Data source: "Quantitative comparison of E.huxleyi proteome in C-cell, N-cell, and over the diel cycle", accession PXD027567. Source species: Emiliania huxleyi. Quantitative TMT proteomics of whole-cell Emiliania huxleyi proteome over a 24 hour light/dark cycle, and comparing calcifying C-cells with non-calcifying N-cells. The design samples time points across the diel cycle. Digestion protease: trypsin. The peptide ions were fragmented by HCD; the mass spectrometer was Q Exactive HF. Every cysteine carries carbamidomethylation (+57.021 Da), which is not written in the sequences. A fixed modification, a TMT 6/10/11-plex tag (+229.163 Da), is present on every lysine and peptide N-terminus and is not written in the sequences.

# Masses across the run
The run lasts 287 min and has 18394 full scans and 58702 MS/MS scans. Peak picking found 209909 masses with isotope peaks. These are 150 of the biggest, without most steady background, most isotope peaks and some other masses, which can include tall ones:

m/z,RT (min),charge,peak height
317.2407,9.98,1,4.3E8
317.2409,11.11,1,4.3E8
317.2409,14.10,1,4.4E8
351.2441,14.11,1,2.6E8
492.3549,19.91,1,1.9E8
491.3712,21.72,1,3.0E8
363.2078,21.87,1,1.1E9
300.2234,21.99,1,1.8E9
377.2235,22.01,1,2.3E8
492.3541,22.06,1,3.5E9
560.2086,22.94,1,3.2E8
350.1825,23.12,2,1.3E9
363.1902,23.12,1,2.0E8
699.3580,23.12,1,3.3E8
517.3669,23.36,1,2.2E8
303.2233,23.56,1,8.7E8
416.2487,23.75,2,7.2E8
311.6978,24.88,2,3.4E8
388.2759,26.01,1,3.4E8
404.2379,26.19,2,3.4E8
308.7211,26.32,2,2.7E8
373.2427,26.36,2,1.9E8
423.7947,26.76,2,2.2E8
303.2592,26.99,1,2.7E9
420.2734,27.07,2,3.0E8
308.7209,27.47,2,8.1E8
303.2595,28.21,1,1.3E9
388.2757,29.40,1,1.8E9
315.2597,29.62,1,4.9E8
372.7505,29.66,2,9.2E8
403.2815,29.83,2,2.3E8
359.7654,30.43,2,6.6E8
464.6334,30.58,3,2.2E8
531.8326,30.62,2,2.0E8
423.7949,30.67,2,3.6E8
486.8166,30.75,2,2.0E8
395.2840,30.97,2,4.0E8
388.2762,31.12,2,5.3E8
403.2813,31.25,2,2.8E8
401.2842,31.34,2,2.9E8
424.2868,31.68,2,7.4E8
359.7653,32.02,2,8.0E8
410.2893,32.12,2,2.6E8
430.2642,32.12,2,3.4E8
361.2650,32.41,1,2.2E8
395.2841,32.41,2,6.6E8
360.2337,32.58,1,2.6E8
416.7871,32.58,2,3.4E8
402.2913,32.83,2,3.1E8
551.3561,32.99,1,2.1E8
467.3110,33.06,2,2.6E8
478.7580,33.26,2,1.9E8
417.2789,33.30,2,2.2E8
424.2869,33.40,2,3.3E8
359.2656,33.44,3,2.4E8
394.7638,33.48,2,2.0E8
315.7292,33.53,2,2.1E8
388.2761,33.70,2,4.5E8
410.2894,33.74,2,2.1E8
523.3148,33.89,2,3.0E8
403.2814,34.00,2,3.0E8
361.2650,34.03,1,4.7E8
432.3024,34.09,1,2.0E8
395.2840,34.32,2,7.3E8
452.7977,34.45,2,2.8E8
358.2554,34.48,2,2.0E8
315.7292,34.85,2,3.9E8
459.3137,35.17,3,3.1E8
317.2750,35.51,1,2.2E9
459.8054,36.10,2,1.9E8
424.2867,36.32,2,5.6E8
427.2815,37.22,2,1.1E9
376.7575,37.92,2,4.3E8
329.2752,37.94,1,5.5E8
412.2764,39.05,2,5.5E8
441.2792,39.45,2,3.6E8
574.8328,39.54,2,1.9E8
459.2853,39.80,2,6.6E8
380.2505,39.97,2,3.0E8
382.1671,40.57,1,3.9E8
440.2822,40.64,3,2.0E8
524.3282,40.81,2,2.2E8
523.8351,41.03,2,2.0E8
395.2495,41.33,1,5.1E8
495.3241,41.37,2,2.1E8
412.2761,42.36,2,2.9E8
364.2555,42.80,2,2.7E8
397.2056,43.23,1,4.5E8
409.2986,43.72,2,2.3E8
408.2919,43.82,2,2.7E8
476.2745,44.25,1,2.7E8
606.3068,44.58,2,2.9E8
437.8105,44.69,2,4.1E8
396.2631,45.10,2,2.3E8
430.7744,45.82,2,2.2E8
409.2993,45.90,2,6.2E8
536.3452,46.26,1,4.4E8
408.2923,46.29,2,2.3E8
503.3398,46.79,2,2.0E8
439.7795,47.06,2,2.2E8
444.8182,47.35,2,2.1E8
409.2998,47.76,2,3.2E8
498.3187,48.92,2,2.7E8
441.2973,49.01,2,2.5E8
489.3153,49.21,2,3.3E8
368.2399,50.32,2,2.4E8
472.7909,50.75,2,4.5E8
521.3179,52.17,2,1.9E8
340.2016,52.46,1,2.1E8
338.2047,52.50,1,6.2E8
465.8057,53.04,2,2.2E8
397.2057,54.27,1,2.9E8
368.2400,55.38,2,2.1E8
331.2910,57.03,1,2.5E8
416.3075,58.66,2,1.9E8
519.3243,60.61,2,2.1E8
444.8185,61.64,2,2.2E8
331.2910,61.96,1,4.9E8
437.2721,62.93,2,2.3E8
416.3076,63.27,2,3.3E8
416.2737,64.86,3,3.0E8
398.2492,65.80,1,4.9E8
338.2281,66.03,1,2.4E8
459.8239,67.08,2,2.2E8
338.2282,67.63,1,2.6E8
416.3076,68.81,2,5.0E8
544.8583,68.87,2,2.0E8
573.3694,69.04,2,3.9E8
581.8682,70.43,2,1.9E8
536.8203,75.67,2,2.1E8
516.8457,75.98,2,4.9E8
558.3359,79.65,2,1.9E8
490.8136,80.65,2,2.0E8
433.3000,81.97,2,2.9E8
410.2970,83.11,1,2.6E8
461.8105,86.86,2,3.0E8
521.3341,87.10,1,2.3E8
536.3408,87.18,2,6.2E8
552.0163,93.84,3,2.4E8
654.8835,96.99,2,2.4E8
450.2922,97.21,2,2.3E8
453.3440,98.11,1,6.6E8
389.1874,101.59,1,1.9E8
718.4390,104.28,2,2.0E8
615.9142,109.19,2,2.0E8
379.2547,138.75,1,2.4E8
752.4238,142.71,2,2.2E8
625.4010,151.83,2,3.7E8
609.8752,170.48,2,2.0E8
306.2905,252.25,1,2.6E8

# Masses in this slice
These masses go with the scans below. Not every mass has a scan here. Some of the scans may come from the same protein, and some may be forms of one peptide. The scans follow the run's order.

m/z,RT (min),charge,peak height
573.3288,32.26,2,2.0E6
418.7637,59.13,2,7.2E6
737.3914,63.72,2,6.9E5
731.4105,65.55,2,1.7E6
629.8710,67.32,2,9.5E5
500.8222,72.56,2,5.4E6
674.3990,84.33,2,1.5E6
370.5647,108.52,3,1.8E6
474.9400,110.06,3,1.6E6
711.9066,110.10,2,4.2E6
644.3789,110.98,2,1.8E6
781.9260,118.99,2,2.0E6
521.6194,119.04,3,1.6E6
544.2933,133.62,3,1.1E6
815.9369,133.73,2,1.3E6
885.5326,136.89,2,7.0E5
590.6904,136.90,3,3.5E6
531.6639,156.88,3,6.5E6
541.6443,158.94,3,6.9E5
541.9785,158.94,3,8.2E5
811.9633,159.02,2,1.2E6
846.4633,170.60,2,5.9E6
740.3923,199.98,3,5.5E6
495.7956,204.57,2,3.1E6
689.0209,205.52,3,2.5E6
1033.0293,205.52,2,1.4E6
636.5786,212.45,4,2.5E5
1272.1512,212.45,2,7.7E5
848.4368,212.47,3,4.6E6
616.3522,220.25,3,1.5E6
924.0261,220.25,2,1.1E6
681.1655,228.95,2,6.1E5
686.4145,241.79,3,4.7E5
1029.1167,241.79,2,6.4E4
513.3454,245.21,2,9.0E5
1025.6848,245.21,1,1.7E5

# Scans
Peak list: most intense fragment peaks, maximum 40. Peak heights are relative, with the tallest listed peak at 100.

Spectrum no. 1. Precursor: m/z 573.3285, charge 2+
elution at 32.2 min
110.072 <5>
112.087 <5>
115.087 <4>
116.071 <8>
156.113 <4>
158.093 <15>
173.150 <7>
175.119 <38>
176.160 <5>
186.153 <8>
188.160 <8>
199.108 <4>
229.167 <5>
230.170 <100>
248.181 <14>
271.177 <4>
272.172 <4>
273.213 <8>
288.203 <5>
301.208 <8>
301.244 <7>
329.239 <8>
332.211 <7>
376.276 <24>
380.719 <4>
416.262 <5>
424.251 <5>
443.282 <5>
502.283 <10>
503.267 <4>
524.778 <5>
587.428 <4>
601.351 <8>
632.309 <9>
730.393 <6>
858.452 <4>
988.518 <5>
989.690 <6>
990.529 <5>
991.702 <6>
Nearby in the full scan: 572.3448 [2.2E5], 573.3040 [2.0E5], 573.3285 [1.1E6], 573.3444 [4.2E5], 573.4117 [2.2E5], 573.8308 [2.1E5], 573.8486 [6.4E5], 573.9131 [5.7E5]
Assigned peaks:
ion	m/z
y1	175.119
y2	288.203
y3	416.262
b1	301.208
b4	502.283
b5	601.351
b6	730.393
b7	858.452
y1-NH3	158.093
y2-NH3	271.177
a1	273.213
imm(R-NH3)	112.087
tag ion	230.170
Ranking:
1) ASGGVEQLR (confidence 90%)

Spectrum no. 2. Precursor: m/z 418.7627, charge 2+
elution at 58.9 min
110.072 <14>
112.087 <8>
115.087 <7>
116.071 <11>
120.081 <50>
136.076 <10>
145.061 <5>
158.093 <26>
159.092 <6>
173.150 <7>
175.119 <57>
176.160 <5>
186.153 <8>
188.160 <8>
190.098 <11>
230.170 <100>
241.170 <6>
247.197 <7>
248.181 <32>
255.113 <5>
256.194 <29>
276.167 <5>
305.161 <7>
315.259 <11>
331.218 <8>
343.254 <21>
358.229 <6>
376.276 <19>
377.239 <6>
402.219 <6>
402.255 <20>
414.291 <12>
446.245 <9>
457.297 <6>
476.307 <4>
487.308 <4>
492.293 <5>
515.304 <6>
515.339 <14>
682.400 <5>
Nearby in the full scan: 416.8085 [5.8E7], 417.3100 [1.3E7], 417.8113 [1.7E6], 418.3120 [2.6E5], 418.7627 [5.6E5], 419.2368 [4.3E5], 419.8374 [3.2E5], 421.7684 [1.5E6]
Assigned peaks: nothing assigned
Ranking: unassigned

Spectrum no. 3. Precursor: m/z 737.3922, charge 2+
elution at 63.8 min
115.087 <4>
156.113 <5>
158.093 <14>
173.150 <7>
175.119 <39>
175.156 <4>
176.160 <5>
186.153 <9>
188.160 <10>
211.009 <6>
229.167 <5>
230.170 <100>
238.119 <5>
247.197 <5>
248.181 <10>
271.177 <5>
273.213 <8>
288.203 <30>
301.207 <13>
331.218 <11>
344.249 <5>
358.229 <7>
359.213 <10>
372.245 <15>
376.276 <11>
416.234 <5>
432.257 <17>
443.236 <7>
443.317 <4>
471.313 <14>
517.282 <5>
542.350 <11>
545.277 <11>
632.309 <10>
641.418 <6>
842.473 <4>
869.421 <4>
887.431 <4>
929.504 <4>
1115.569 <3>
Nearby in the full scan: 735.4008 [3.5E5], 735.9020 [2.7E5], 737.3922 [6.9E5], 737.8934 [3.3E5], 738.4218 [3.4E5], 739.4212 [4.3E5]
Assigned peaks:
ion	m/z
y1	175.119
y2	288.203
y8	842.473
y9	929.504
y11	1115.569
b1	359.213
b2	416.234
b3	545.277
b4	632.309
b7	887.431
y1-NH3	158.093
y2-NH3	271.177
b7-H2O	869.421
a1	331.218
a3	517.282
tag ion	230.170
Ranking:
1) EGESPGTVAELR (confidence 99%)

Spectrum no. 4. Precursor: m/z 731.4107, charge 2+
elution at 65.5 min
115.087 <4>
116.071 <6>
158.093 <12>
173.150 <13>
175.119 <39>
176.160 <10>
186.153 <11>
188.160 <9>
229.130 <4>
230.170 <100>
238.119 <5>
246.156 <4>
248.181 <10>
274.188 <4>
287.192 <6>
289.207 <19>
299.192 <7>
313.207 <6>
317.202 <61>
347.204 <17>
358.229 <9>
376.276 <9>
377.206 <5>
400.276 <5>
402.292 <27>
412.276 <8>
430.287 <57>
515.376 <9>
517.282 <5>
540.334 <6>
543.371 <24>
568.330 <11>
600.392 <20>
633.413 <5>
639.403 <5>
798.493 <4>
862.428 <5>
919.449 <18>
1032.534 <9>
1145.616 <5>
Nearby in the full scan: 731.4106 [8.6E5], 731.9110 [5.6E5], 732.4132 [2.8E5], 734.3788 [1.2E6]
Assigned peaks:
ion	m/z
y1	175.119
y2	246.156
y3	347.204
y8	862.428
y9	919.449
y10	1032.534
y11	1145.616
b1	317.202
b2	430.287
b3	543.371
b4	600.392
b6	798.493
y1-NH3	158.093
y2-NH3	229.130
b2-H2O	412.276
a1	289.207
a2	402.292
a3	515.376
tag ion	230.170
Ranking:
1) SLIGPTSTETAR (confidence 99%)

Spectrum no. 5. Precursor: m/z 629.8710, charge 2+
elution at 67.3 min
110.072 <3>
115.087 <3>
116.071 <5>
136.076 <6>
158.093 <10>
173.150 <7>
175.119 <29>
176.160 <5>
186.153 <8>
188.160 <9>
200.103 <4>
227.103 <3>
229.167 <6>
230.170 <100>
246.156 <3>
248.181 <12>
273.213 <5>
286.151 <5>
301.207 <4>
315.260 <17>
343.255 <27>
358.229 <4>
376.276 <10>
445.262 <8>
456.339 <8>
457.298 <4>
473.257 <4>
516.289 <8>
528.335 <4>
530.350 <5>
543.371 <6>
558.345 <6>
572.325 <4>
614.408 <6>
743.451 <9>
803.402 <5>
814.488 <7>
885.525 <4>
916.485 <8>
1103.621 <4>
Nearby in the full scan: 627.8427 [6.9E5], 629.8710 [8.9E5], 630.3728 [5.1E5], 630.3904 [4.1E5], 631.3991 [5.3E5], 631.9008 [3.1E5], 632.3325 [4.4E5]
Assigned peaks:
ion	m/z
y1	175.119
y5	516.289
y8	803.402
y9	916.485
b1	343.255
b2	456.339
b3	543.371
b4	614.408
b5	743.451
b6	814.488
b7	885.525
y1-NH3	158.093
y2-NH3	286.151
a1	315.260
tag ion	230.170
Ranking:
1) LISAEAAAQR (confidence 99%)

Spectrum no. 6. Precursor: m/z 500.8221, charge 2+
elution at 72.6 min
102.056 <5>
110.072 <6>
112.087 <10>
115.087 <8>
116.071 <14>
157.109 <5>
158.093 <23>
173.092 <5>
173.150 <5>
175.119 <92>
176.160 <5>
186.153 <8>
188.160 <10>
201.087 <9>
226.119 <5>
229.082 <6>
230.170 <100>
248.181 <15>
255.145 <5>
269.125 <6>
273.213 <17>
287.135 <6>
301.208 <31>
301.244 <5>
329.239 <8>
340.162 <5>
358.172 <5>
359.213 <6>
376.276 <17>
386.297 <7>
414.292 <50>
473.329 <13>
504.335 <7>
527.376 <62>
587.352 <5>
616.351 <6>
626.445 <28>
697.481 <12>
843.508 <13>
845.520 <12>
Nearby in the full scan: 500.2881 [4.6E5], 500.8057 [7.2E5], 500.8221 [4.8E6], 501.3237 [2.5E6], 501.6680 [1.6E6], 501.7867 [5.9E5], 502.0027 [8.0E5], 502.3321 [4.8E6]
Assigned peaks:
ion	m/z
y1	175.119
y5	587.352
b1	301.208
b2	414.292
b3	527.376
b4	626.445
b5	697.481
y1-H2O	157.109
y1-NH3	158.093
y2-NH3	287.135
y3-NH3	358.172
a1	273.213
a2	386.297
int. AE-CO	173.092
int. AE	201.087
imm(E)	102.056
imm(R-NH3)	112.087
tag ion	230.170
Ranking:
1) ALLVAER (confidence 98%)

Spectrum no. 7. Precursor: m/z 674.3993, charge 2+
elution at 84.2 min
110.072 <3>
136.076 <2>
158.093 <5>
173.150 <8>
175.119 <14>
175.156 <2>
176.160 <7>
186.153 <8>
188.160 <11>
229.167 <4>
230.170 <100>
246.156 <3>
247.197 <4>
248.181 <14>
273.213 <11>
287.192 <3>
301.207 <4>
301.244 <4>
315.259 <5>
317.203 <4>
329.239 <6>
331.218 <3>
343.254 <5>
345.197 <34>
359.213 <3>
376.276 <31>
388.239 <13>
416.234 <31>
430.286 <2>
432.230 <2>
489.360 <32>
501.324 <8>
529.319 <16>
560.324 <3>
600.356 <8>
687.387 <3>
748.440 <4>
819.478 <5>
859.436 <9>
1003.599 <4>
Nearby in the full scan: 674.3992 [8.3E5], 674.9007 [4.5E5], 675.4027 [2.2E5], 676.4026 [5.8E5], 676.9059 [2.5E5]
Assigned peaks:
ion	m/z
y1	376.276
y2	489.360
y5	748.440
y6	819.478
y8	1003.599
b1	345.197
b2	416.234
b3	529.319
b4	600.356
b5	687.387
b7	859.436
a1	317.203
a2	388.239
a3	501.324
tag ion	230.170
Ranking:
1) DAIASGDLK (confidence 99%)

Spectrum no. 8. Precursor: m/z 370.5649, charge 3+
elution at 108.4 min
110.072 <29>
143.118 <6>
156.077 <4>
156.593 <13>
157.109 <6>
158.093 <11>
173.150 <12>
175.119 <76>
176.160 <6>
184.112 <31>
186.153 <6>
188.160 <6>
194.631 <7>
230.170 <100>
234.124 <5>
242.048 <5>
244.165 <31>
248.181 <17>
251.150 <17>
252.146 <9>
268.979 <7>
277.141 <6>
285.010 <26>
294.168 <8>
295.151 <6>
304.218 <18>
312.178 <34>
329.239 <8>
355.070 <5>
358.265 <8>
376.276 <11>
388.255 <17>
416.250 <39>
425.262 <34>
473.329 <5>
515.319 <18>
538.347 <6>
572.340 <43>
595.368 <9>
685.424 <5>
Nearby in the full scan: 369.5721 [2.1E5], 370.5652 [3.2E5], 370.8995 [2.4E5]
Assigned peaks:
ion	m/z
y1	175.119
y2	312.178
y2 2+	156.593
y3	425.262
y4	538.347
y5	595.368
b1	416.250
b2	515.319
b3	572.340
b4	685.424
y1-H2O	157.109
y1-NH3	158.093
y2-H2O	294.168
y2-NH3	295.151
a1	388.255
int. LH	251.150
imm(H)	110.072
tag ion	230.170
Ranking:
1) WVGLLHR (confidence 99%)

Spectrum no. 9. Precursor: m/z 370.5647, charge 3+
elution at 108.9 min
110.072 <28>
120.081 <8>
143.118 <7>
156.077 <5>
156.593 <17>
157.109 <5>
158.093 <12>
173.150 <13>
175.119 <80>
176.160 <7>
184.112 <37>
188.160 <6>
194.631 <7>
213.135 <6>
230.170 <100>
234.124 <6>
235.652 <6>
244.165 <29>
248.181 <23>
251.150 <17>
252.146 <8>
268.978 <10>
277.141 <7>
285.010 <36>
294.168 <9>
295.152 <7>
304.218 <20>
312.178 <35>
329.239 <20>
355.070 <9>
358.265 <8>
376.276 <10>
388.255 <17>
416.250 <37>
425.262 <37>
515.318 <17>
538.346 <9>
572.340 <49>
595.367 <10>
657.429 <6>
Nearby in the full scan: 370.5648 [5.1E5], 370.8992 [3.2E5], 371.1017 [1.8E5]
Same precursor as scan 8. Shared peaks include scan 8's b2, b3, y1, y2, y2 2+, y3, y4 and y5.
Assigned peaks:
ion	m/z
y1	175.119
y2	312.178
y2 2+	156.593
y3	425.262
y3 2+	213.135
y4	538.346
y5	595.367
b1	416.250
b2	515.318
b3	572.340
y1-H2O	157.109
y1-NH3	158.093
y2-H2O	294.168
y2-NH3	295.152
a1	388.255
int. LH	251.150
imm(H)	110.072
tag ion	230.170
Ranking:
1) WVGLLHR (confidence 99%)

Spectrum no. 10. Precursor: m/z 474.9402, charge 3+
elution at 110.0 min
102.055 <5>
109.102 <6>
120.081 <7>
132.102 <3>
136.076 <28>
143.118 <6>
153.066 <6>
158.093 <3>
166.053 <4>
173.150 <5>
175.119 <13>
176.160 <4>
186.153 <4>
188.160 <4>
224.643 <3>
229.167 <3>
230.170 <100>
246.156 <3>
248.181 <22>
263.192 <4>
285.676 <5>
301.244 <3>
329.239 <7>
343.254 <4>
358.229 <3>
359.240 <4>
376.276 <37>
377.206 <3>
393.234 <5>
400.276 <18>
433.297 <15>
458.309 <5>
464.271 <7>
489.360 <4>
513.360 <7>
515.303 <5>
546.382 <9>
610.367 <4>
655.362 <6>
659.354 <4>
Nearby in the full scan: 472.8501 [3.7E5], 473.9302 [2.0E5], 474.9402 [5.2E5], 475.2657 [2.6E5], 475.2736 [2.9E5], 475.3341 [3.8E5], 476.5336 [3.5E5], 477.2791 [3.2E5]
Assigned peaks:
ion	m/z
y1	376.276
y2	489.360
y3	546.382
b1	393.234
b2	464.271
imm(Y)	136.076
tag ion	230.170
Ranking:
1) YAYSYGIK (confidence 98%)

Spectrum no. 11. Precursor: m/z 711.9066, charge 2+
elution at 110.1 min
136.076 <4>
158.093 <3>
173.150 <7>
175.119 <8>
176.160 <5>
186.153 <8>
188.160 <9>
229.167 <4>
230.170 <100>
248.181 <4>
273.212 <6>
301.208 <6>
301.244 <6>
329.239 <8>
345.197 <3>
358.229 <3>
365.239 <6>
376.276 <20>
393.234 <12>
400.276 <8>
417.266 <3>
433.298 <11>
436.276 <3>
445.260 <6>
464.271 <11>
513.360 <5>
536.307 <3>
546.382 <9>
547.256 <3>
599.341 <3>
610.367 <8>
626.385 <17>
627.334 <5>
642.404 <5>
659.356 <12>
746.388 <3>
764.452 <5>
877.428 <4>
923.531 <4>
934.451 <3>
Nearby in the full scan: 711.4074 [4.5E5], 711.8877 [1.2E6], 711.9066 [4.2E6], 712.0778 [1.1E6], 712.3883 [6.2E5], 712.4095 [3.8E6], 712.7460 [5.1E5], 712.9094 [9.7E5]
The same neutral mass as scan 10, in a different charge state and at about the same time. The peaks in common include that scan's b1, b2, y1 and y3.
Assigned peaks:
ion	m/z
y1	376.276
y3	546.382
b1	393.234
b2	464.271
b3	627.334
b5	877.428
b6	934.451
a1	365.239
a2	436.276
a3	599.341
imm(Y)	136.076
tag ion	230.170
Ranking:
1) YAYSYGIK (confidence 99%)

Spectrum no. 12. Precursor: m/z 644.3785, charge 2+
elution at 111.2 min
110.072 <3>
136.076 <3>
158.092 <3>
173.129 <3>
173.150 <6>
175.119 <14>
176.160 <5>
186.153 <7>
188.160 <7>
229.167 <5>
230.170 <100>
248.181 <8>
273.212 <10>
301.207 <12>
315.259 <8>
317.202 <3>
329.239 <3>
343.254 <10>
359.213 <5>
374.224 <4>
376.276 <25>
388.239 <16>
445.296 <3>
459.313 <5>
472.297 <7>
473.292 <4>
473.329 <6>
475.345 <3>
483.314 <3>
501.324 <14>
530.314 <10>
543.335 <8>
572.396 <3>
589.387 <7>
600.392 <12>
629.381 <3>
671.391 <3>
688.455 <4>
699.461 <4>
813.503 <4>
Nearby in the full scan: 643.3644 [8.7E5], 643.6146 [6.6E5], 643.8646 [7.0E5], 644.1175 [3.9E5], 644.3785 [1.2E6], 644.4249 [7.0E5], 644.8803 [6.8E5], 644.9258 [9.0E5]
Assigned peaks:
ion	m/z
y1	175.119
b1	343.254
b3	543.335
b5	671.391
y1-NH3	158.092
a1	315.259
tag ion	230.170
Ranking:
1) IAEAGLSIER (confidence 65%)

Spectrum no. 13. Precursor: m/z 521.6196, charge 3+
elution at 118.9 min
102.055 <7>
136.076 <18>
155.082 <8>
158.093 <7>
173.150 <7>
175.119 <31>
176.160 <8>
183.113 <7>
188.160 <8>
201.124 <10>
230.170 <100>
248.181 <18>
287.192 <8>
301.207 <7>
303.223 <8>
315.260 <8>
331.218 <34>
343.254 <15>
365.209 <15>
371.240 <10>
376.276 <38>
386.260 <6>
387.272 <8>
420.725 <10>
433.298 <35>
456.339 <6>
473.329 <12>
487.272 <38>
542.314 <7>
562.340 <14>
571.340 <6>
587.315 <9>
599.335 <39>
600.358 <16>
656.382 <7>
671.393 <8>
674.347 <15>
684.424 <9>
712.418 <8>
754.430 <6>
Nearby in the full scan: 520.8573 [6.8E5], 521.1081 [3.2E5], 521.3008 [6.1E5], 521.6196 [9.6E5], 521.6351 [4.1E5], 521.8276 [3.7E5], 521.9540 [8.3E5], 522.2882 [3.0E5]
Assigned peaks:
ion	m/z
y1	175.119
b1	331.218
b3	542.314
b4	599.335
b5	712.418
y1-NH3	158.093
y3-CH4SO	371.240
y5-CH4SO	587.315
y6-CH4SO	674.347
a1	303.223
a4	571.340
a5	684.424
imm(E)	102.055
tag ion	230.170
Ranking:
1) TPNGIISSELM(ox)R (confidence 90%)

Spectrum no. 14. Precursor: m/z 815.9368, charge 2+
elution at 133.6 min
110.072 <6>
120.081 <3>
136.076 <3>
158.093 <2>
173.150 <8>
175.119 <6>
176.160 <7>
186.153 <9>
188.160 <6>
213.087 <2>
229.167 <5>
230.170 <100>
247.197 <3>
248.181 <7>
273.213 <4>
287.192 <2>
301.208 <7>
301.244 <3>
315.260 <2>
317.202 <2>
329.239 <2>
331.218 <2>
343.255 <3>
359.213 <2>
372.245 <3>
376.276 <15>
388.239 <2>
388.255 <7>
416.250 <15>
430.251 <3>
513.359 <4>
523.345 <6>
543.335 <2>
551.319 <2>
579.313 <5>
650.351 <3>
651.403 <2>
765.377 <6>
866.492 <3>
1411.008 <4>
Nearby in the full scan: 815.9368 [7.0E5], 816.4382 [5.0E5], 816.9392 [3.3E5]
Assigned peaks:
ion	m/z
y1	376.276
y2	523.345
y3	651.403
y5	866.492
b1	416.250
b2	579.313
b3	650.351
b4	765.377
a1	388.255
a2	551.319
imm(F)	120.081
imm(Y)	136.076
tag ion	230.170
Ranking:
1) WYADNTQFK (confidence 99%)

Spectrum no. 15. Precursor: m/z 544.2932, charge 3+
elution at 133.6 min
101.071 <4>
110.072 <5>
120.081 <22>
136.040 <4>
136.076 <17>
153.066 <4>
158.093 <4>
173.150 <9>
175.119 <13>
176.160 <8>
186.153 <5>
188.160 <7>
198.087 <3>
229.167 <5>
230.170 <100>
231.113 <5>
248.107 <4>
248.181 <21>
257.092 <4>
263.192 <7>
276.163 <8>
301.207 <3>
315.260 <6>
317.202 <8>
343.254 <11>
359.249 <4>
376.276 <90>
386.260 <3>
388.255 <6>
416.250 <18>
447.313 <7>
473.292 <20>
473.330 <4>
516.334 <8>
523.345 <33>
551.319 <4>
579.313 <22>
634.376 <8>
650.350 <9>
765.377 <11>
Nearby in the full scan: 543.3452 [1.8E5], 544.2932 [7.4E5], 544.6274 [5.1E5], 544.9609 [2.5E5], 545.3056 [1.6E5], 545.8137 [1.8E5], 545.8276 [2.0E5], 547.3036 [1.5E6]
The same neutral mass as scan 14, at another charge and at about the same time. The peaks in common include that scan's b1, b2, b3, b4, y1 and y2.
Assigned peaks:
ion	m/z
y1	376.276
y2	523.345
b1	416.250
b2	579.313
b3	650.350
b4	765.377
y1-NH3	359.249
y3-NH3	634.376
a1	388.255
a2	551.319
imm(Q)	101.071
imm(F)	120.081
imm(Y)	136.076
tag ion	230.170
Ranking:
1) WYADNTQFK (confidence 99%)

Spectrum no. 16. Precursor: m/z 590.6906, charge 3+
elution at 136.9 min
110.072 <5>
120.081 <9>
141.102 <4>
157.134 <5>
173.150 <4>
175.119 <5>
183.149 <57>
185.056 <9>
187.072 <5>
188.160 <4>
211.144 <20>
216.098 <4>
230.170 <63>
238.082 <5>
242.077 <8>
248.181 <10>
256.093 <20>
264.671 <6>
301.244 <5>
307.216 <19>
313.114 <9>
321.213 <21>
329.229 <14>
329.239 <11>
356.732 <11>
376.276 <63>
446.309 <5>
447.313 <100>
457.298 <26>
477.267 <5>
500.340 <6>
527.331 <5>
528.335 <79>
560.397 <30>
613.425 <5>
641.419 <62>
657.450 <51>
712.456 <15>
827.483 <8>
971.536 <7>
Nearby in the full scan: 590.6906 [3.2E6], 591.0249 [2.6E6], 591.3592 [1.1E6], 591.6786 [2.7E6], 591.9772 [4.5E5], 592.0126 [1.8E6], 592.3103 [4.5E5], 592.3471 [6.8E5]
Assigned peaks:
ion	m/z
y1	376.276
y2	447.313
y3	560.397
y4	657.450
y4 2+	329.229
b1	329.239
b2	457.298
b3	528.335
b4	641.419
b5	712.456
b6	827.483
b8	971.536
a1	301.244
a3	500.340
a4	613.425
int. PL-CO	183.149
int. AD	187.072
int. PL	211.144
int. SGA	216.098
tag ion	230.170
Ranking:
1) VQAIADSGAAPLAK (confidence 99%)

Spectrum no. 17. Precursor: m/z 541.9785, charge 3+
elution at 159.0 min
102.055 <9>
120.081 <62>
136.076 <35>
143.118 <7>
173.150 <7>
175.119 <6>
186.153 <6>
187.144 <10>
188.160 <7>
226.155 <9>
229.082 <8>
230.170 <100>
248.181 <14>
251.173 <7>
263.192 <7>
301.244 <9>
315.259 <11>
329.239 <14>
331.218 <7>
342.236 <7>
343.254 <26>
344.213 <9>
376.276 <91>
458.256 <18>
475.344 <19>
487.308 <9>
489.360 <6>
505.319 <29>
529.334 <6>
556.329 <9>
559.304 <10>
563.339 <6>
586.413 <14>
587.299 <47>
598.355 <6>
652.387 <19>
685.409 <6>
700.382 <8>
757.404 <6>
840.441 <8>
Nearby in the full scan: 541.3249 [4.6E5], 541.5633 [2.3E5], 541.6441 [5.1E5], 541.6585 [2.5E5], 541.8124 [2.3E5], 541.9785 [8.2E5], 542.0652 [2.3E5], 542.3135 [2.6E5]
Assigned peaks:
ion	m/z
y1	376.276
y2	505.319
y3	652.387
b1	344.213
b2	458.256
b3	587.299
b4	700.382
b5	757.404
y2-H2O	487.308
b6-H2O	840.441
a3	559.304
imm(E)	102.055
imm(F)	120.081
tag ion	230.170
Ranking:
1) NNEIGTLFEK isolated at M+1 (confidence 99%)

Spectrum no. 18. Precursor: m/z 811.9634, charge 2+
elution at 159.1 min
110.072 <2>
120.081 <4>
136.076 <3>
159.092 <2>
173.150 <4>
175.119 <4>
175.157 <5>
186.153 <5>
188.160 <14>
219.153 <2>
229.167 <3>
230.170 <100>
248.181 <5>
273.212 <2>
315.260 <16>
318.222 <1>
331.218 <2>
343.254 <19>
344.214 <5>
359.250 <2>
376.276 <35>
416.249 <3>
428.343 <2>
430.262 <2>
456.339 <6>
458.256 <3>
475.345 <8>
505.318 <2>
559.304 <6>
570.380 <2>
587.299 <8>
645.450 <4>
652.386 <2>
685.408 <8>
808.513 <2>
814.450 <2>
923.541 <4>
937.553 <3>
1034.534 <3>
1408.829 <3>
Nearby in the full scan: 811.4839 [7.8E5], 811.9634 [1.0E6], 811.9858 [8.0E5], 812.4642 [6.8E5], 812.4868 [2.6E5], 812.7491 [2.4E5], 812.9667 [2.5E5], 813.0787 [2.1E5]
Assigned peaks:
ion	m/z
y1	376.276
y2	505.318
y3	652.386
y6	923.541
b1	344.214
b2	458.256
b3	587.299
y1-NH3	359.250
a2	430.262
a3	559.304
imm(F)	120.081
tag ion	230.170
Ranking:
1) NNEIGTLFEK (confidence 95%)

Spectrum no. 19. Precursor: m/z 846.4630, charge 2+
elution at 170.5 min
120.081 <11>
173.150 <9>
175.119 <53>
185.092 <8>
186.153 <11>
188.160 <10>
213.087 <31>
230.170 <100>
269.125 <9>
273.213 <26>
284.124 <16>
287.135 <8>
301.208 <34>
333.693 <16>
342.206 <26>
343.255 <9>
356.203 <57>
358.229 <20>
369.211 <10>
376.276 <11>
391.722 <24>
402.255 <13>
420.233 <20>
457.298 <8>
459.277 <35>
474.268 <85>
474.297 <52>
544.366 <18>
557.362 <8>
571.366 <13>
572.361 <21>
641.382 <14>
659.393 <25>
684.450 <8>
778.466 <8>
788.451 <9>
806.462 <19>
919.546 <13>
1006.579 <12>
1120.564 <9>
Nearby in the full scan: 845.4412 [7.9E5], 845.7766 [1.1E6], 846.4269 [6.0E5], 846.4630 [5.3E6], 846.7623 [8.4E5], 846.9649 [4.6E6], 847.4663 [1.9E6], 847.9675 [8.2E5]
Assigned peaks:
ion	m/z
y1	175.119
y4	474.268
y10	1120.564
b1	301.208
b2	402.255
b3	459.277
b4	572.361
b5	659.393
b6	806.462
b7	919.546
b8	1006.579
y2-NH3	287.135
b5-H2O	641.382
b6-H2O	788.451
a1	273.213
a4	544.366
a6	778.466
int. SP	185.092
int. PD	213.087
int. PDA	284.124
imm(F)	120.081
tag ion	230.170
Ranking:
1) ATGLSFLSPDAVER (confidence 99%)

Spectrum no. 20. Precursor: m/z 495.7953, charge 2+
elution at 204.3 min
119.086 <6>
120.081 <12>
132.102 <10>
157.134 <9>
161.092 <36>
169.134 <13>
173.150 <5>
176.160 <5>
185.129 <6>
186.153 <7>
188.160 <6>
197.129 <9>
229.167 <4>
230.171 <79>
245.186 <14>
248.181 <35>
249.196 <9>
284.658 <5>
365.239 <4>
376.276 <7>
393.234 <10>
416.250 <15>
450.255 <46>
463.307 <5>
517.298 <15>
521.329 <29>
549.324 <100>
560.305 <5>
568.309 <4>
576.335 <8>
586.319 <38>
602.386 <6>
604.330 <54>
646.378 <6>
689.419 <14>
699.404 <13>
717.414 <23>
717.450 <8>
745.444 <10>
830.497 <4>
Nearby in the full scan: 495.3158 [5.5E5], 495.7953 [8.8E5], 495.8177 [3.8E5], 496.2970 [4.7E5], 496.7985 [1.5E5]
Assigned peaks:
ion	m/z
y2	161.092
b1	416.250
b2	517.298
b3	604.330
b4	717.414
b5	830.497
b3-H2O	586.319
b4-H2O	699.404
a3	576.335
a4	689.419
tag ion	230.171
Ranking:
1) WTSLLAA (confidence 70%)

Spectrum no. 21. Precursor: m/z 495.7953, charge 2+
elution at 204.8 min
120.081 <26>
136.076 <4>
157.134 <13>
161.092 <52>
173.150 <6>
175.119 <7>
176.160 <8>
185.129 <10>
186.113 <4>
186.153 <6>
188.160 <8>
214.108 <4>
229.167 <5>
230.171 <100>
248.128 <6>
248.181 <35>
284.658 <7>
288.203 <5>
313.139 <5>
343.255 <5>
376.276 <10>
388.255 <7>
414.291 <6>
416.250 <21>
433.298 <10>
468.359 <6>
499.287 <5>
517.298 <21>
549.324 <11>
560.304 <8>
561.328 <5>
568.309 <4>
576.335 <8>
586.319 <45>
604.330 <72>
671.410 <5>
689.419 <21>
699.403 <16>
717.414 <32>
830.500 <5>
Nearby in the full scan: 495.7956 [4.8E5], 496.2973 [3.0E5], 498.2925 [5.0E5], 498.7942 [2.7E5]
Assigned peaks:
ion	m/z
y2	161.092
b1	416.250
b2	517.298
b3	604.330
b4	717.414
b5	830.500
b2-H2O	499.287
b3-H2O	586.319
b4-H2O	699.403
a1	388.255
a3	576.335
a4	689.419
int. LA-CO	157.134
int. LA	185.129
tag ion	230.171
Ranking:
1) WTSLLAA (confidence 70%)

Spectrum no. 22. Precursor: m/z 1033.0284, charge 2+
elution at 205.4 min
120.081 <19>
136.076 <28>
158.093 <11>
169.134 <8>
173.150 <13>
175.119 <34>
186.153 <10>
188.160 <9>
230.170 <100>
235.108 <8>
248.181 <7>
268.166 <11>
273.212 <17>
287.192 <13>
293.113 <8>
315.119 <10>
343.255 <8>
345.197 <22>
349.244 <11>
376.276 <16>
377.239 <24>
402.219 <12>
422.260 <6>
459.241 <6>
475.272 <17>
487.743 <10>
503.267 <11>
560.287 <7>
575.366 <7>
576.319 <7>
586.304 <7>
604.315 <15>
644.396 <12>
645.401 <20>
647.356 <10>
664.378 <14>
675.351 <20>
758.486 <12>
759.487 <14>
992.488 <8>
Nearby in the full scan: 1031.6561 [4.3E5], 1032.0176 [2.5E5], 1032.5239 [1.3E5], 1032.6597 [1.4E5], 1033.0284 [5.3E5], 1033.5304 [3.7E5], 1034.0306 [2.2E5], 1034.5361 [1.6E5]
Assigned peaks:
ion	m/z
y1	175.119
y6	664.378
b1	345.197
b2	402.219
b3	503.267
b4	604.315
b5	675.351
y1-NH3	158.093
y6-NH3	647.356
b4-H2O	586.304
b8-H2O	992.488
a3	475.272
a4	576.319
imm(F)	120.081
imm(Y)	136.076
tag ion	230.170
Ranking:
1) DGTTAFTSVYEYAAAIR (confidence 90%)

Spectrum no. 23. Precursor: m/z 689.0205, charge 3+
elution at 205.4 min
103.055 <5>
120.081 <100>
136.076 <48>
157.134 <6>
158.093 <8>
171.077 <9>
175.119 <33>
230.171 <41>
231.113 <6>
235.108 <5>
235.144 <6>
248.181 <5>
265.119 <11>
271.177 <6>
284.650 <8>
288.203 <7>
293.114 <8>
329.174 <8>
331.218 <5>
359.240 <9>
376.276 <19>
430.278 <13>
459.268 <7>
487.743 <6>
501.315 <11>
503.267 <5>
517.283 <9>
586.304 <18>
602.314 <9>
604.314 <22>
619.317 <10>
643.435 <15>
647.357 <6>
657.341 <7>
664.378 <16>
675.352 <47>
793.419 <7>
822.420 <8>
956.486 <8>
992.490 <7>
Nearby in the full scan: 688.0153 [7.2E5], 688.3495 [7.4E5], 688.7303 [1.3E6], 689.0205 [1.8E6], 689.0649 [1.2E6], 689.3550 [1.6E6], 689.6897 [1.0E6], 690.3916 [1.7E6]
The same neutral mass as scan 22, at another charge and at about the same time. The peaks in common include that scan's b3, b4, b5, y1 and y6.
Assigned peaks:
ion	m/z
y1	175.119
y2	288.203
y3	359.240
y4	430.278
y5	501.315
y6	664.378
y7	793.419
y8	956.486
b3	503.267
b4	604.314
b5	675.352
b6	822.420
y1-NH3	158.093
y2-NH3	271.177
y6-NH3	647.357
b4-H2O	586.304
b5-H2O	657.341
b8-H2O	992.490
int. YA	235.108
int. YE-CO	265.119
int. YE	293.114
imm(F)	120.081
imm(Y)	136.076
tag ion	230.171
Ranking:
1) DGTTAFTSVYEYAAAIR (confidence 99%)

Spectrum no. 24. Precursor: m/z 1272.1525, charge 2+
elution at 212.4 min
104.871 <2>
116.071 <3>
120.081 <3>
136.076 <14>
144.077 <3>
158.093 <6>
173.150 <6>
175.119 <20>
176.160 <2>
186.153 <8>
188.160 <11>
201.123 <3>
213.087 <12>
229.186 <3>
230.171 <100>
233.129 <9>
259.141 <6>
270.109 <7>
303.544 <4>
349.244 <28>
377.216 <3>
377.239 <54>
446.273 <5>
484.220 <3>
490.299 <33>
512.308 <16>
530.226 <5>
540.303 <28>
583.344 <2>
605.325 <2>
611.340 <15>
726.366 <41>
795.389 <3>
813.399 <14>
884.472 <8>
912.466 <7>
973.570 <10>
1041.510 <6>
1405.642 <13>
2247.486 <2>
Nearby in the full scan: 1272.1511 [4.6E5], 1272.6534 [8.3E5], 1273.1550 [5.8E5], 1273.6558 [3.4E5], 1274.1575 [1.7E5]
Assigned peaks:
ion	m/z
y1	175.119
y3	377.216
y4	490.299
y5	605.325
y9	973.570
b1	377.239
b2	540.303
b3	611.340
b4	726.366
b5	813.399
b6	912.466
b7	1041.510
y1-NH3	158.093
y2-NH3	259.141
b5-H2O	795.389
a1	349.244
a2	512.308
a3	583.344
a6	884.472
int. PD	213.087
int. GPD	270.109
int. PYGPD	530.226
imm(F)	120.081
imm(Y)	136.076
tag ion	230.171
Ranking:
1) FYADSVEPYGPDLGVVDITTR (confidence 99%)

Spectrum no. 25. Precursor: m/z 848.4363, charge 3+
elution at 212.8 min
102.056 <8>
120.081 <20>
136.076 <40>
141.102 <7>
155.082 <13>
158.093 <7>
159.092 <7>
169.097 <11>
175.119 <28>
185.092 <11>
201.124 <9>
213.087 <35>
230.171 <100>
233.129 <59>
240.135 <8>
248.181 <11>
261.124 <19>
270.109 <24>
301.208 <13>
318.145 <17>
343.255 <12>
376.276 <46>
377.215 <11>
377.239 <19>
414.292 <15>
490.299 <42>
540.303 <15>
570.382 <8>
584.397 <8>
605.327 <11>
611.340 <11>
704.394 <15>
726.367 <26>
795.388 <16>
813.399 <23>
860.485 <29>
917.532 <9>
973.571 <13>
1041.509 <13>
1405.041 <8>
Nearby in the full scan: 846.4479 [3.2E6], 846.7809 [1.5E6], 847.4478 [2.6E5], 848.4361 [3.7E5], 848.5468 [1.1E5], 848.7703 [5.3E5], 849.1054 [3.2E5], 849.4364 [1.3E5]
Same neutral mass as scan 24, at another charge and at about the same time. The peaks in common include that scan's b4, b5, b7, y1, y3, y4, y5 and y9.
Assigned peaks:
ion	m/z
y1	175.119
y3	377.215
y4	490.299
y5	605.327
y6	704.394
y8	860.485
y9	973.571
b1	377.239
b2	540.303
b3	611.340
b4	726.367
b5	813.399
b7	1041.509
y1-NH3	158.093
b5-H2O	795.388
int. GP	155.082
int. PD-CO	185.092
int. PD	213.087
int. PY-CO	233.129
int. PY	261.124
int. GPD	270.109
int. PYG	318.145
imm(E)	102.056
imm(F)	120.081
imm(Y)	136.076
tag ion	230.171
Ranking:
1) FYADSVEPYGPDLGVVDITTR (confidence 99%)

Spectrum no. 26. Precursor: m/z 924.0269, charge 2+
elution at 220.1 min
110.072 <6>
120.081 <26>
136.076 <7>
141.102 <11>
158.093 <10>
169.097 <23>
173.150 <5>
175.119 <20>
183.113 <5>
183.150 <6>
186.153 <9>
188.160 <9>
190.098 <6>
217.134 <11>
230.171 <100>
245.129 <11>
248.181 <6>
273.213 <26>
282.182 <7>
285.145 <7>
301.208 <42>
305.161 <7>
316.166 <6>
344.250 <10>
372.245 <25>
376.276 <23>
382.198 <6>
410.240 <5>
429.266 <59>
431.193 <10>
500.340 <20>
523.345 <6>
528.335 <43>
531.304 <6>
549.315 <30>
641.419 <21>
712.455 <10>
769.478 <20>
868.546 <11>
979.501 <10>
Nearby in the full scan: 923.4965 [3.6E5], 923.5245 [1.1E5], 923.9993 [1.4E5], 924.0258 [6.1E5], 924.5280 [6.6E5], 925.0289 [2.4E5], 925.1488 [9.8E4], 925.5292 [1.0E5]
Assigned peaks:
ion	m/z
y1	175.119
y4	549.315
y8	979.501
b1	301.208
b2	372.245
b3	429.266
b4	528.335
b5	641.419
b6	712.455
b7	769.478
b8	868.546
y1-NH3	158.093
y2-NH3	305.161
y4-H2O	531.304
a1	273.213
a2	344.250
a4	500.340
int. PF-CO	217.134
int. PF	245.129
int. PFA	316.166
int. PFAD	431.193
imm(F)	120.081
tag ion	230.171
Ranking:
1) AAGVLAGVPFADQVFR (confidence 99%)

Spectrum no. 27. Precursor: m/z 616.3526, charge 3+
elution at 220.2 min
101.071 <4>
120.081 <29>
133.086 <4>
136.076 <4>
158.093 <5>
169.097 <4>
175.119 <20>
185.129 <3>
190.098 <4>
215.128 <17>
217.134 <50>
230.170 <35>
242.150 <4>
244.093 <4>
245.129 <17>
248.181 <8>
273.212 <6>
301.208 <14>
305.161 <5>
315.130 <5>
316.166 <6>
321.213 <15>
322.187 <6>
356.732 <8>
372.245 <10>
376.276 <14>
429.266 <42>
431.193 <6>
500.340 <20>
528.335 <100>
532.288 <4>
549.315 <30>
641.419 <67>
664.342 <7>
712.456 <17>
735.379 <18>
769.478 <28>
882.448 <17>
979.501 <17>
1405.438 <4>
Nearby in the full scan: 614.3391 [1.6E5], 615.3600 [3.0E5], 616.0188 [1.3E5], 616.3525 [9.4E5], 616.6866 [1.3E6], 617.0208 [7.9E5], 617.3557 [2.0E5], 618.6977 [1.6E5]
Same neutral mass as scan 26, in a different charge state and at about the same time. The peaks in common include scan 26's b3, b4, b5, b6, b7, y1, y4 and y8.
Assigned peaks:
ion	m/z
y1	175.119
y2	322.187
y4	549.315
y5	664.342
y6	735.379
y7	882.448
y8	979.501
b1	301.208
b2	372.245
b3	429.266
b4	528.335
b5	641.419
b6	712.456
b7	769.478
y1-NH3	158.093
y2-NH3	305.161
y4-NH3	532.288
a1	273.212
a4	500.340
int. LA	185.129
int. PF-CO	217.134
int. LAG	242.150
int. DQ	244.093
int. PF	245.129
int. ADQ	315.130
int. PFA	316.166
int. PFAD	431.193
imm(Q)	101.071
imm(F)	120.081
tag ion	230.170
Ranking:
1) AAGVLAGVPFADQVFR (confidence 99%)

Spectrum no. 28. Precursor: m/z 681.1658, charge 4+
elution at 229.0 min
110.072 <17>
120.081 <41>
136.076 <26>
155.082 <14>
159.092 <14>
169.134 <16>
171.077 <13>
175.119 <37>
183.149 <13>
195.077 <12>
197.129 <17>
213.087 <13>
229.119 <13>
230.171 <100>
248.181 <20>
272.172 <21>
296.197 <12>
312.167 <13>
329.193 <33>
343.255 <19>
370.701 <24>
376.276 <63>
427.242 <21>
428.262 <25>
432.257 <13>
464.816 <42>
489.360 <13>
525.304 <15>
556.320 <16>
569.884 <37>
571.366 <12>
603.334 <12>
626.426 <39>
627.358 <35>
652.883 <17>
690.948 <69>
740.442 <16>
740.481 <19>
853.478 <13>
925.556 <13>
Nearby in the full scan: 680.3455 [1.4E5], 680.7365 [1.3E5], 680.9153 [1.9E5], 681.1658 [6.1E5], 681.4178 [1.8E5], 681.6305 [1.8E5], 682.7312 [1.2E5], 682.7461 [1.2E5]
Assigned peaks:
ion	m/z
y1	175.119
y2	272.172
y3	329.193
y4	428.262
y5	556.320
y6	627.358
y7	740.442
b1	343.255
b3	571.366
b4 2+	464.816
b6 2+	569.884
b7 2+	626.426
b8 2+	690.948
b9 2+	740.481
y3-NH3	312.167
b13-H2O 2+	925.556
int. GP	155.082
int. VE	229.119
tag ion	230.171
Ranking:
1) LVEKPLLEVETSALLAQVGPR isolated at M+1 (confidence 99%)

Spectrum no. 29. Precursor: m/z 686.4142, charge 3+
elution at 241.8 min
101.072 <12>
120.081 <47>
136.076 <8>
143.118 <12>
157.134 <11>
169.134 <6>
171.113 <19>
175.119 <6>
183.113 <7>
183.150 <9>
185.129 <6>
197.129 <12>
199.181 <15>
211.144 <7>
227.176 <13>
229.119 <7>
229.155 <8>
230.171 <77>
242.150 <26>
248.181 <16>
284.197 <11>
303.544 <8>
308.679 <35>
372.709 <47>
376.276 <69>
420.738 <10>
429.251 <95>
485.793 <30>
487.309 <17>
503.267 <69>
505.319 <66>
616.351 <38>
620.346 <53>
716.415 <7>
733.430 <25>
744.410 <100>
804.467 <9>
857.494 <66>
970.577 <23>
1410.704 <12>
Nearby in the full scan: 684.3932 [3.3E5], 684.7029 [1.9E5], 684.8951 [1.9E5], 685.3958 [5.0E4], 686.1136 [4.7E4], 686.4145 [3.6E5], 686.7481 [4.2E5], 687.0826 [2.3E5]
Assigned peaks:
ion	m/z
y1	376.276
y2	505.319
y3	620.346
y4	733.430
y5	804.467
b3	503.267
b4	616.351
b5	744.410
b6	857.494
b7	970.577
y2-H2O	487.309
a5	716.415
int. LG-CO	143.118
int. LA-CO	157.134
int. LG	171.113
int. LA	185.129
int. LL-CO	199.181
int. LL	227.176
int. LD	229.119
int. LQ	242.150
int. LLG	284.197
imm(Q)	101.072
tag ion	230.171
Ranking:
1) GSELQLLLGLALDEK (confidence 99%)

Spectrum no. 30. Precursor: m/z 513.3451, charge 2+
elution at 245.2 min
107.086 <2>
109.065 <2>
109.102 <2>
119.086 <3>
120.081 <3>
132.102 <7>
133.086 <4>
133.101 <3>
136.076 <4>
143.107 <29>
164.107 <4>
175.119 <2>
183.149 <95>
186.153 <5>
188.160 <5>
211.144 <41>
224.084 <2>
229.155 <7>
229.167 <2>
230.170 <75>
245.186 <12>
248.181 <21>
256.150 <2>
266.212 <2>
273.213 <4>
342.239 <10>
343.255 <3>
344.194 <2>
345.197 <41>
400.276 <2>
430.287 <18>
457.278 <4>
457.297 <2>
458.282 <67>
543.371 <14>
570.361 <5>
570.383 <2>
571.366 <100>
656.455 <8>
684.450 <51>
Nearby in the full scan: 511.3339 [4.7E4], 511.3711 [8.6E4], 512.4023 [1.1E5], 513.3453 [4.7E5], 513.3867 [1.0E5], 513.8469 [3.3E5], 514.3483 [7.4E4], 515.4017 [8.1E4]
Assigned peaks:
ion	m/z
y1	132.102
y2	245.186
y3	342.239
b1	345.197
b2	458.282
b3	571.366
b4	684.450
a2	430.287
a3	543.371
a4	656.455
int. LP-CO	183.149
int. LP	211.144
tag ion	230.170
Ranking:
1) DLLLPLL (confidence 98%)

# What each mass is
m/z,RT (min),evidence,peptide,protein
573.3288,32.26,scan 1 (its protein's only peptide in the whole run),ASGGVEQLR,BTB domain-containing protein (R1EH74) (rests on one peptide)
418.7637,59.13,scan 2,unknown,-
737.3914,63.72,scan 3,EGESPGTVAELR,UBA domain-containing protein (R1DG03)
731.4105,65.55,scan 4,SLIGPTSTETAR,Nucleoside diphosphate kinase (A0A6S9TTP9)
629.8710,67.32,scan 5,LISAEAAAQR,UBA domain-containing protein (R1DG03)
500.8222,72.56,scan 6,ALLVAER,Uncharacterized protein (R1ES46)
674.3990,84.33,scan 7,DAIASGDLK,Uncharacterized protein (A0A7S3RDZ7)
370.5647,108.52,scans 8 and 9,WVGLLHR,Nitrite/Sulfite reductase ferredoxin-like domain-containing protein (A0A7S3T9G2)
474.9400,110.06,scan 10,YAYSYGIK,Uncharacterized protein (A0A7S3RDZ7)
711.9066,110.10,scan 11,YAYSYGIK,Uncharacterized protein (A0A7S3RDZ7)
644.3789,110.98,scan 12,IAEAGLSIER (uncertain),"Nucleoside diphosphate kinase (A0A6S9TTP9), if the peptide is right"
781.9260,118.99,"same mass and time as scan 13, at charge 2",TPNGIISSELM(ox)R,Nitrite/Sulfite reductase ferredoxin-like domain-containing protein (A0A7S3T9G2)
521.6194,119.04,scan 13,TPNGIISSELM(ox)R,Nitrite/Sulfite reductase ferredoxin-like domain-containing protein (A0A7S3T9G2)
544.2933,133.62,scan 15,WYADNTQFK,Membrane insertase YidC/Oxa/ALB C-terminal domain-containing protein (R1B8J6)
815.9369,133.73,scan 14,WYADNTQFK,Membrane insertase YidC/Oxa/ALB C-terminal domain-containing protein (R1B8J6)
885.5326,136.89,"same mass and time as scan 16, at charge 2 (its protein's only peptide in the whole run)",VQAIADSGAAPLAK,Uncharacterized protein (A0A7S3X6V9) (rests on one peptide)
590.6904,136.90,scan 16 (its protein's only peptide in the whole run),VQAIADSGAAPLAK,Uncharacterized protein (A0A7S3X6V9) (rests on one peptide)
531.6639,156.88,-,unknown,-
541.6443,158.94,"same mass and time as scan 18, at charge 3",NNEIGTLFEK,Membrane insertase YidC/Oxa/ALB C-terminal domain-containing protein (R1B8J6)
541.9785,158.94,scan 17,NNEIGTLFEK isolated at M+1,Membrane insertase YidC/Oxa/ALB C-terminal domain-containing protein (R1B8J6)
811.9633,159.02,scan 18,NNEIGTLFEK,Membrane insertase YidC/Oxa/ALB C-terminal domain-containing protein (R1B8J6)
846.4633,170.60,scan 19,ATGLSFLSPDAVER,Nitrite/Sulfite reductase ferredoxin-like domain-containing protein (A0A7S3T9G2)
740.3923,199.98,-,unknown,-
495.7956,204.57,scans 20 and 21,WTSLLAA (uncertain),"CS domain-containing protein (A0A7S3RTE5), if the peptide is right"
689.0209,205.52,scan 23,DGTTAFTSVYEYAAAIR,Nitrite/Sulfite reductase ferredoxin-like domain-containing protein (A0A7S3T9G2)
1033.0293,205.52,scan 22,DGTTAFTSVYEYAAAIR,Nitrite/Sulfite reductase ferredoxin-like domain-containing protein (A0A7S3T9G2)
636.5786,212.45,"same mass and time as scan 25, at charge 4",FYADSVEPYGPDLGVVDITTR,Nitrite/Sulfite reductase ferredoxin-like domain-containing protein (A0A7S3T9G2)
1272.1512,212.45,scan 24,FYADSVEPYGPDLGVVDITTR,Nitrite/Sulfite reductase ferredoxin-like domain-containing protein (A0A7S3T9G2)
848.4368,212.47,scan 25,FYADSVEPYGPDLGVVDITTR,Nitrite/Sulfite reductase ferredoxin-like domain-containing protein (A0A7S3T9G2)
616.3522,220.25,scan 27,AAGVLAGVPFADQVFR,Uncharacterized protein (R1ES46)
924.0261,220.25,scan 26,AAGVLAGVPFADQVFR,Uncharacterized protein (R1ES46)
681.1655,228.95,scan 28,LVEKPLLEVETSALLAQVGPR isolated at M+1,Membrane insertase YidC/Oxa/ALB C-terminal domain-containing protein (R1B8J6)
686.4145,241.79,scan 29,GSELQLLLGLALDEK,CS domain-containing protein (A0A7S3RTE5)
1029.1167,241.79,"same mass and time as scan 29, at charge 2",GSELQLLLGLALDEK,CS domain-containing protein (A0A7S3RTE5)
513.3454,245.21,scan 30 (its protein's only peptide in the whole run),DLLLPLL,Calcineurin-like phosphoesterase domain-containing protein (R1DC51) (rests on one peptide)
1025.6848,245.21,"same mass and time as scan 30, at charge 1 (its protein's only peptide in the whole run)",DLLLPLL,Calcineurin-like phosphoesterase domain-containing protein (R1DC51) (rests on one peptide)

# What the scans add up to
- Scans 3 and 5: 2 peptides of UBA domain-containing protein (EMIHUDRAFT_111458, R1DG03). These scans cover residues 949-958 and 1128-1139 of its 1185 residues.
- Scans 6, 26 and 27: 2 peptides of Uncharacterized protein (EMIHUDRAFT_99818, R1ES46). These scans cover residues 46-61 and 102-108 of its 273 residues.
- Scans 7, 10 and 11: 2 peptides of Uncharacterized protein (EHUX00137_LOCUS682, A0A7S3RDZ7). These scans cover residues 87-95 and 167-174 of its 215 residues.
- Scans 8, 9, 13, 19, 22, 23, 24 and 25: 5 peptides of Nitrite/Sulfite reductase ferredoxin-like domain-containing protein (EHUX00137_LOCUS34669, A0A7S3T9G2). These scans cover residues 49-62, 77-93, 113-119 and 133-165 of its 191 residues.
- Scans 14, 15, 17, 18 and 28: 3 peptides of Membrane insertase YidC/Oxa/ALB C-terminal domain-containing protein (EMIHUDRAFT_417071, R1B8J6). These scans cover residues 97-115 and 269-289 of its 332 residues.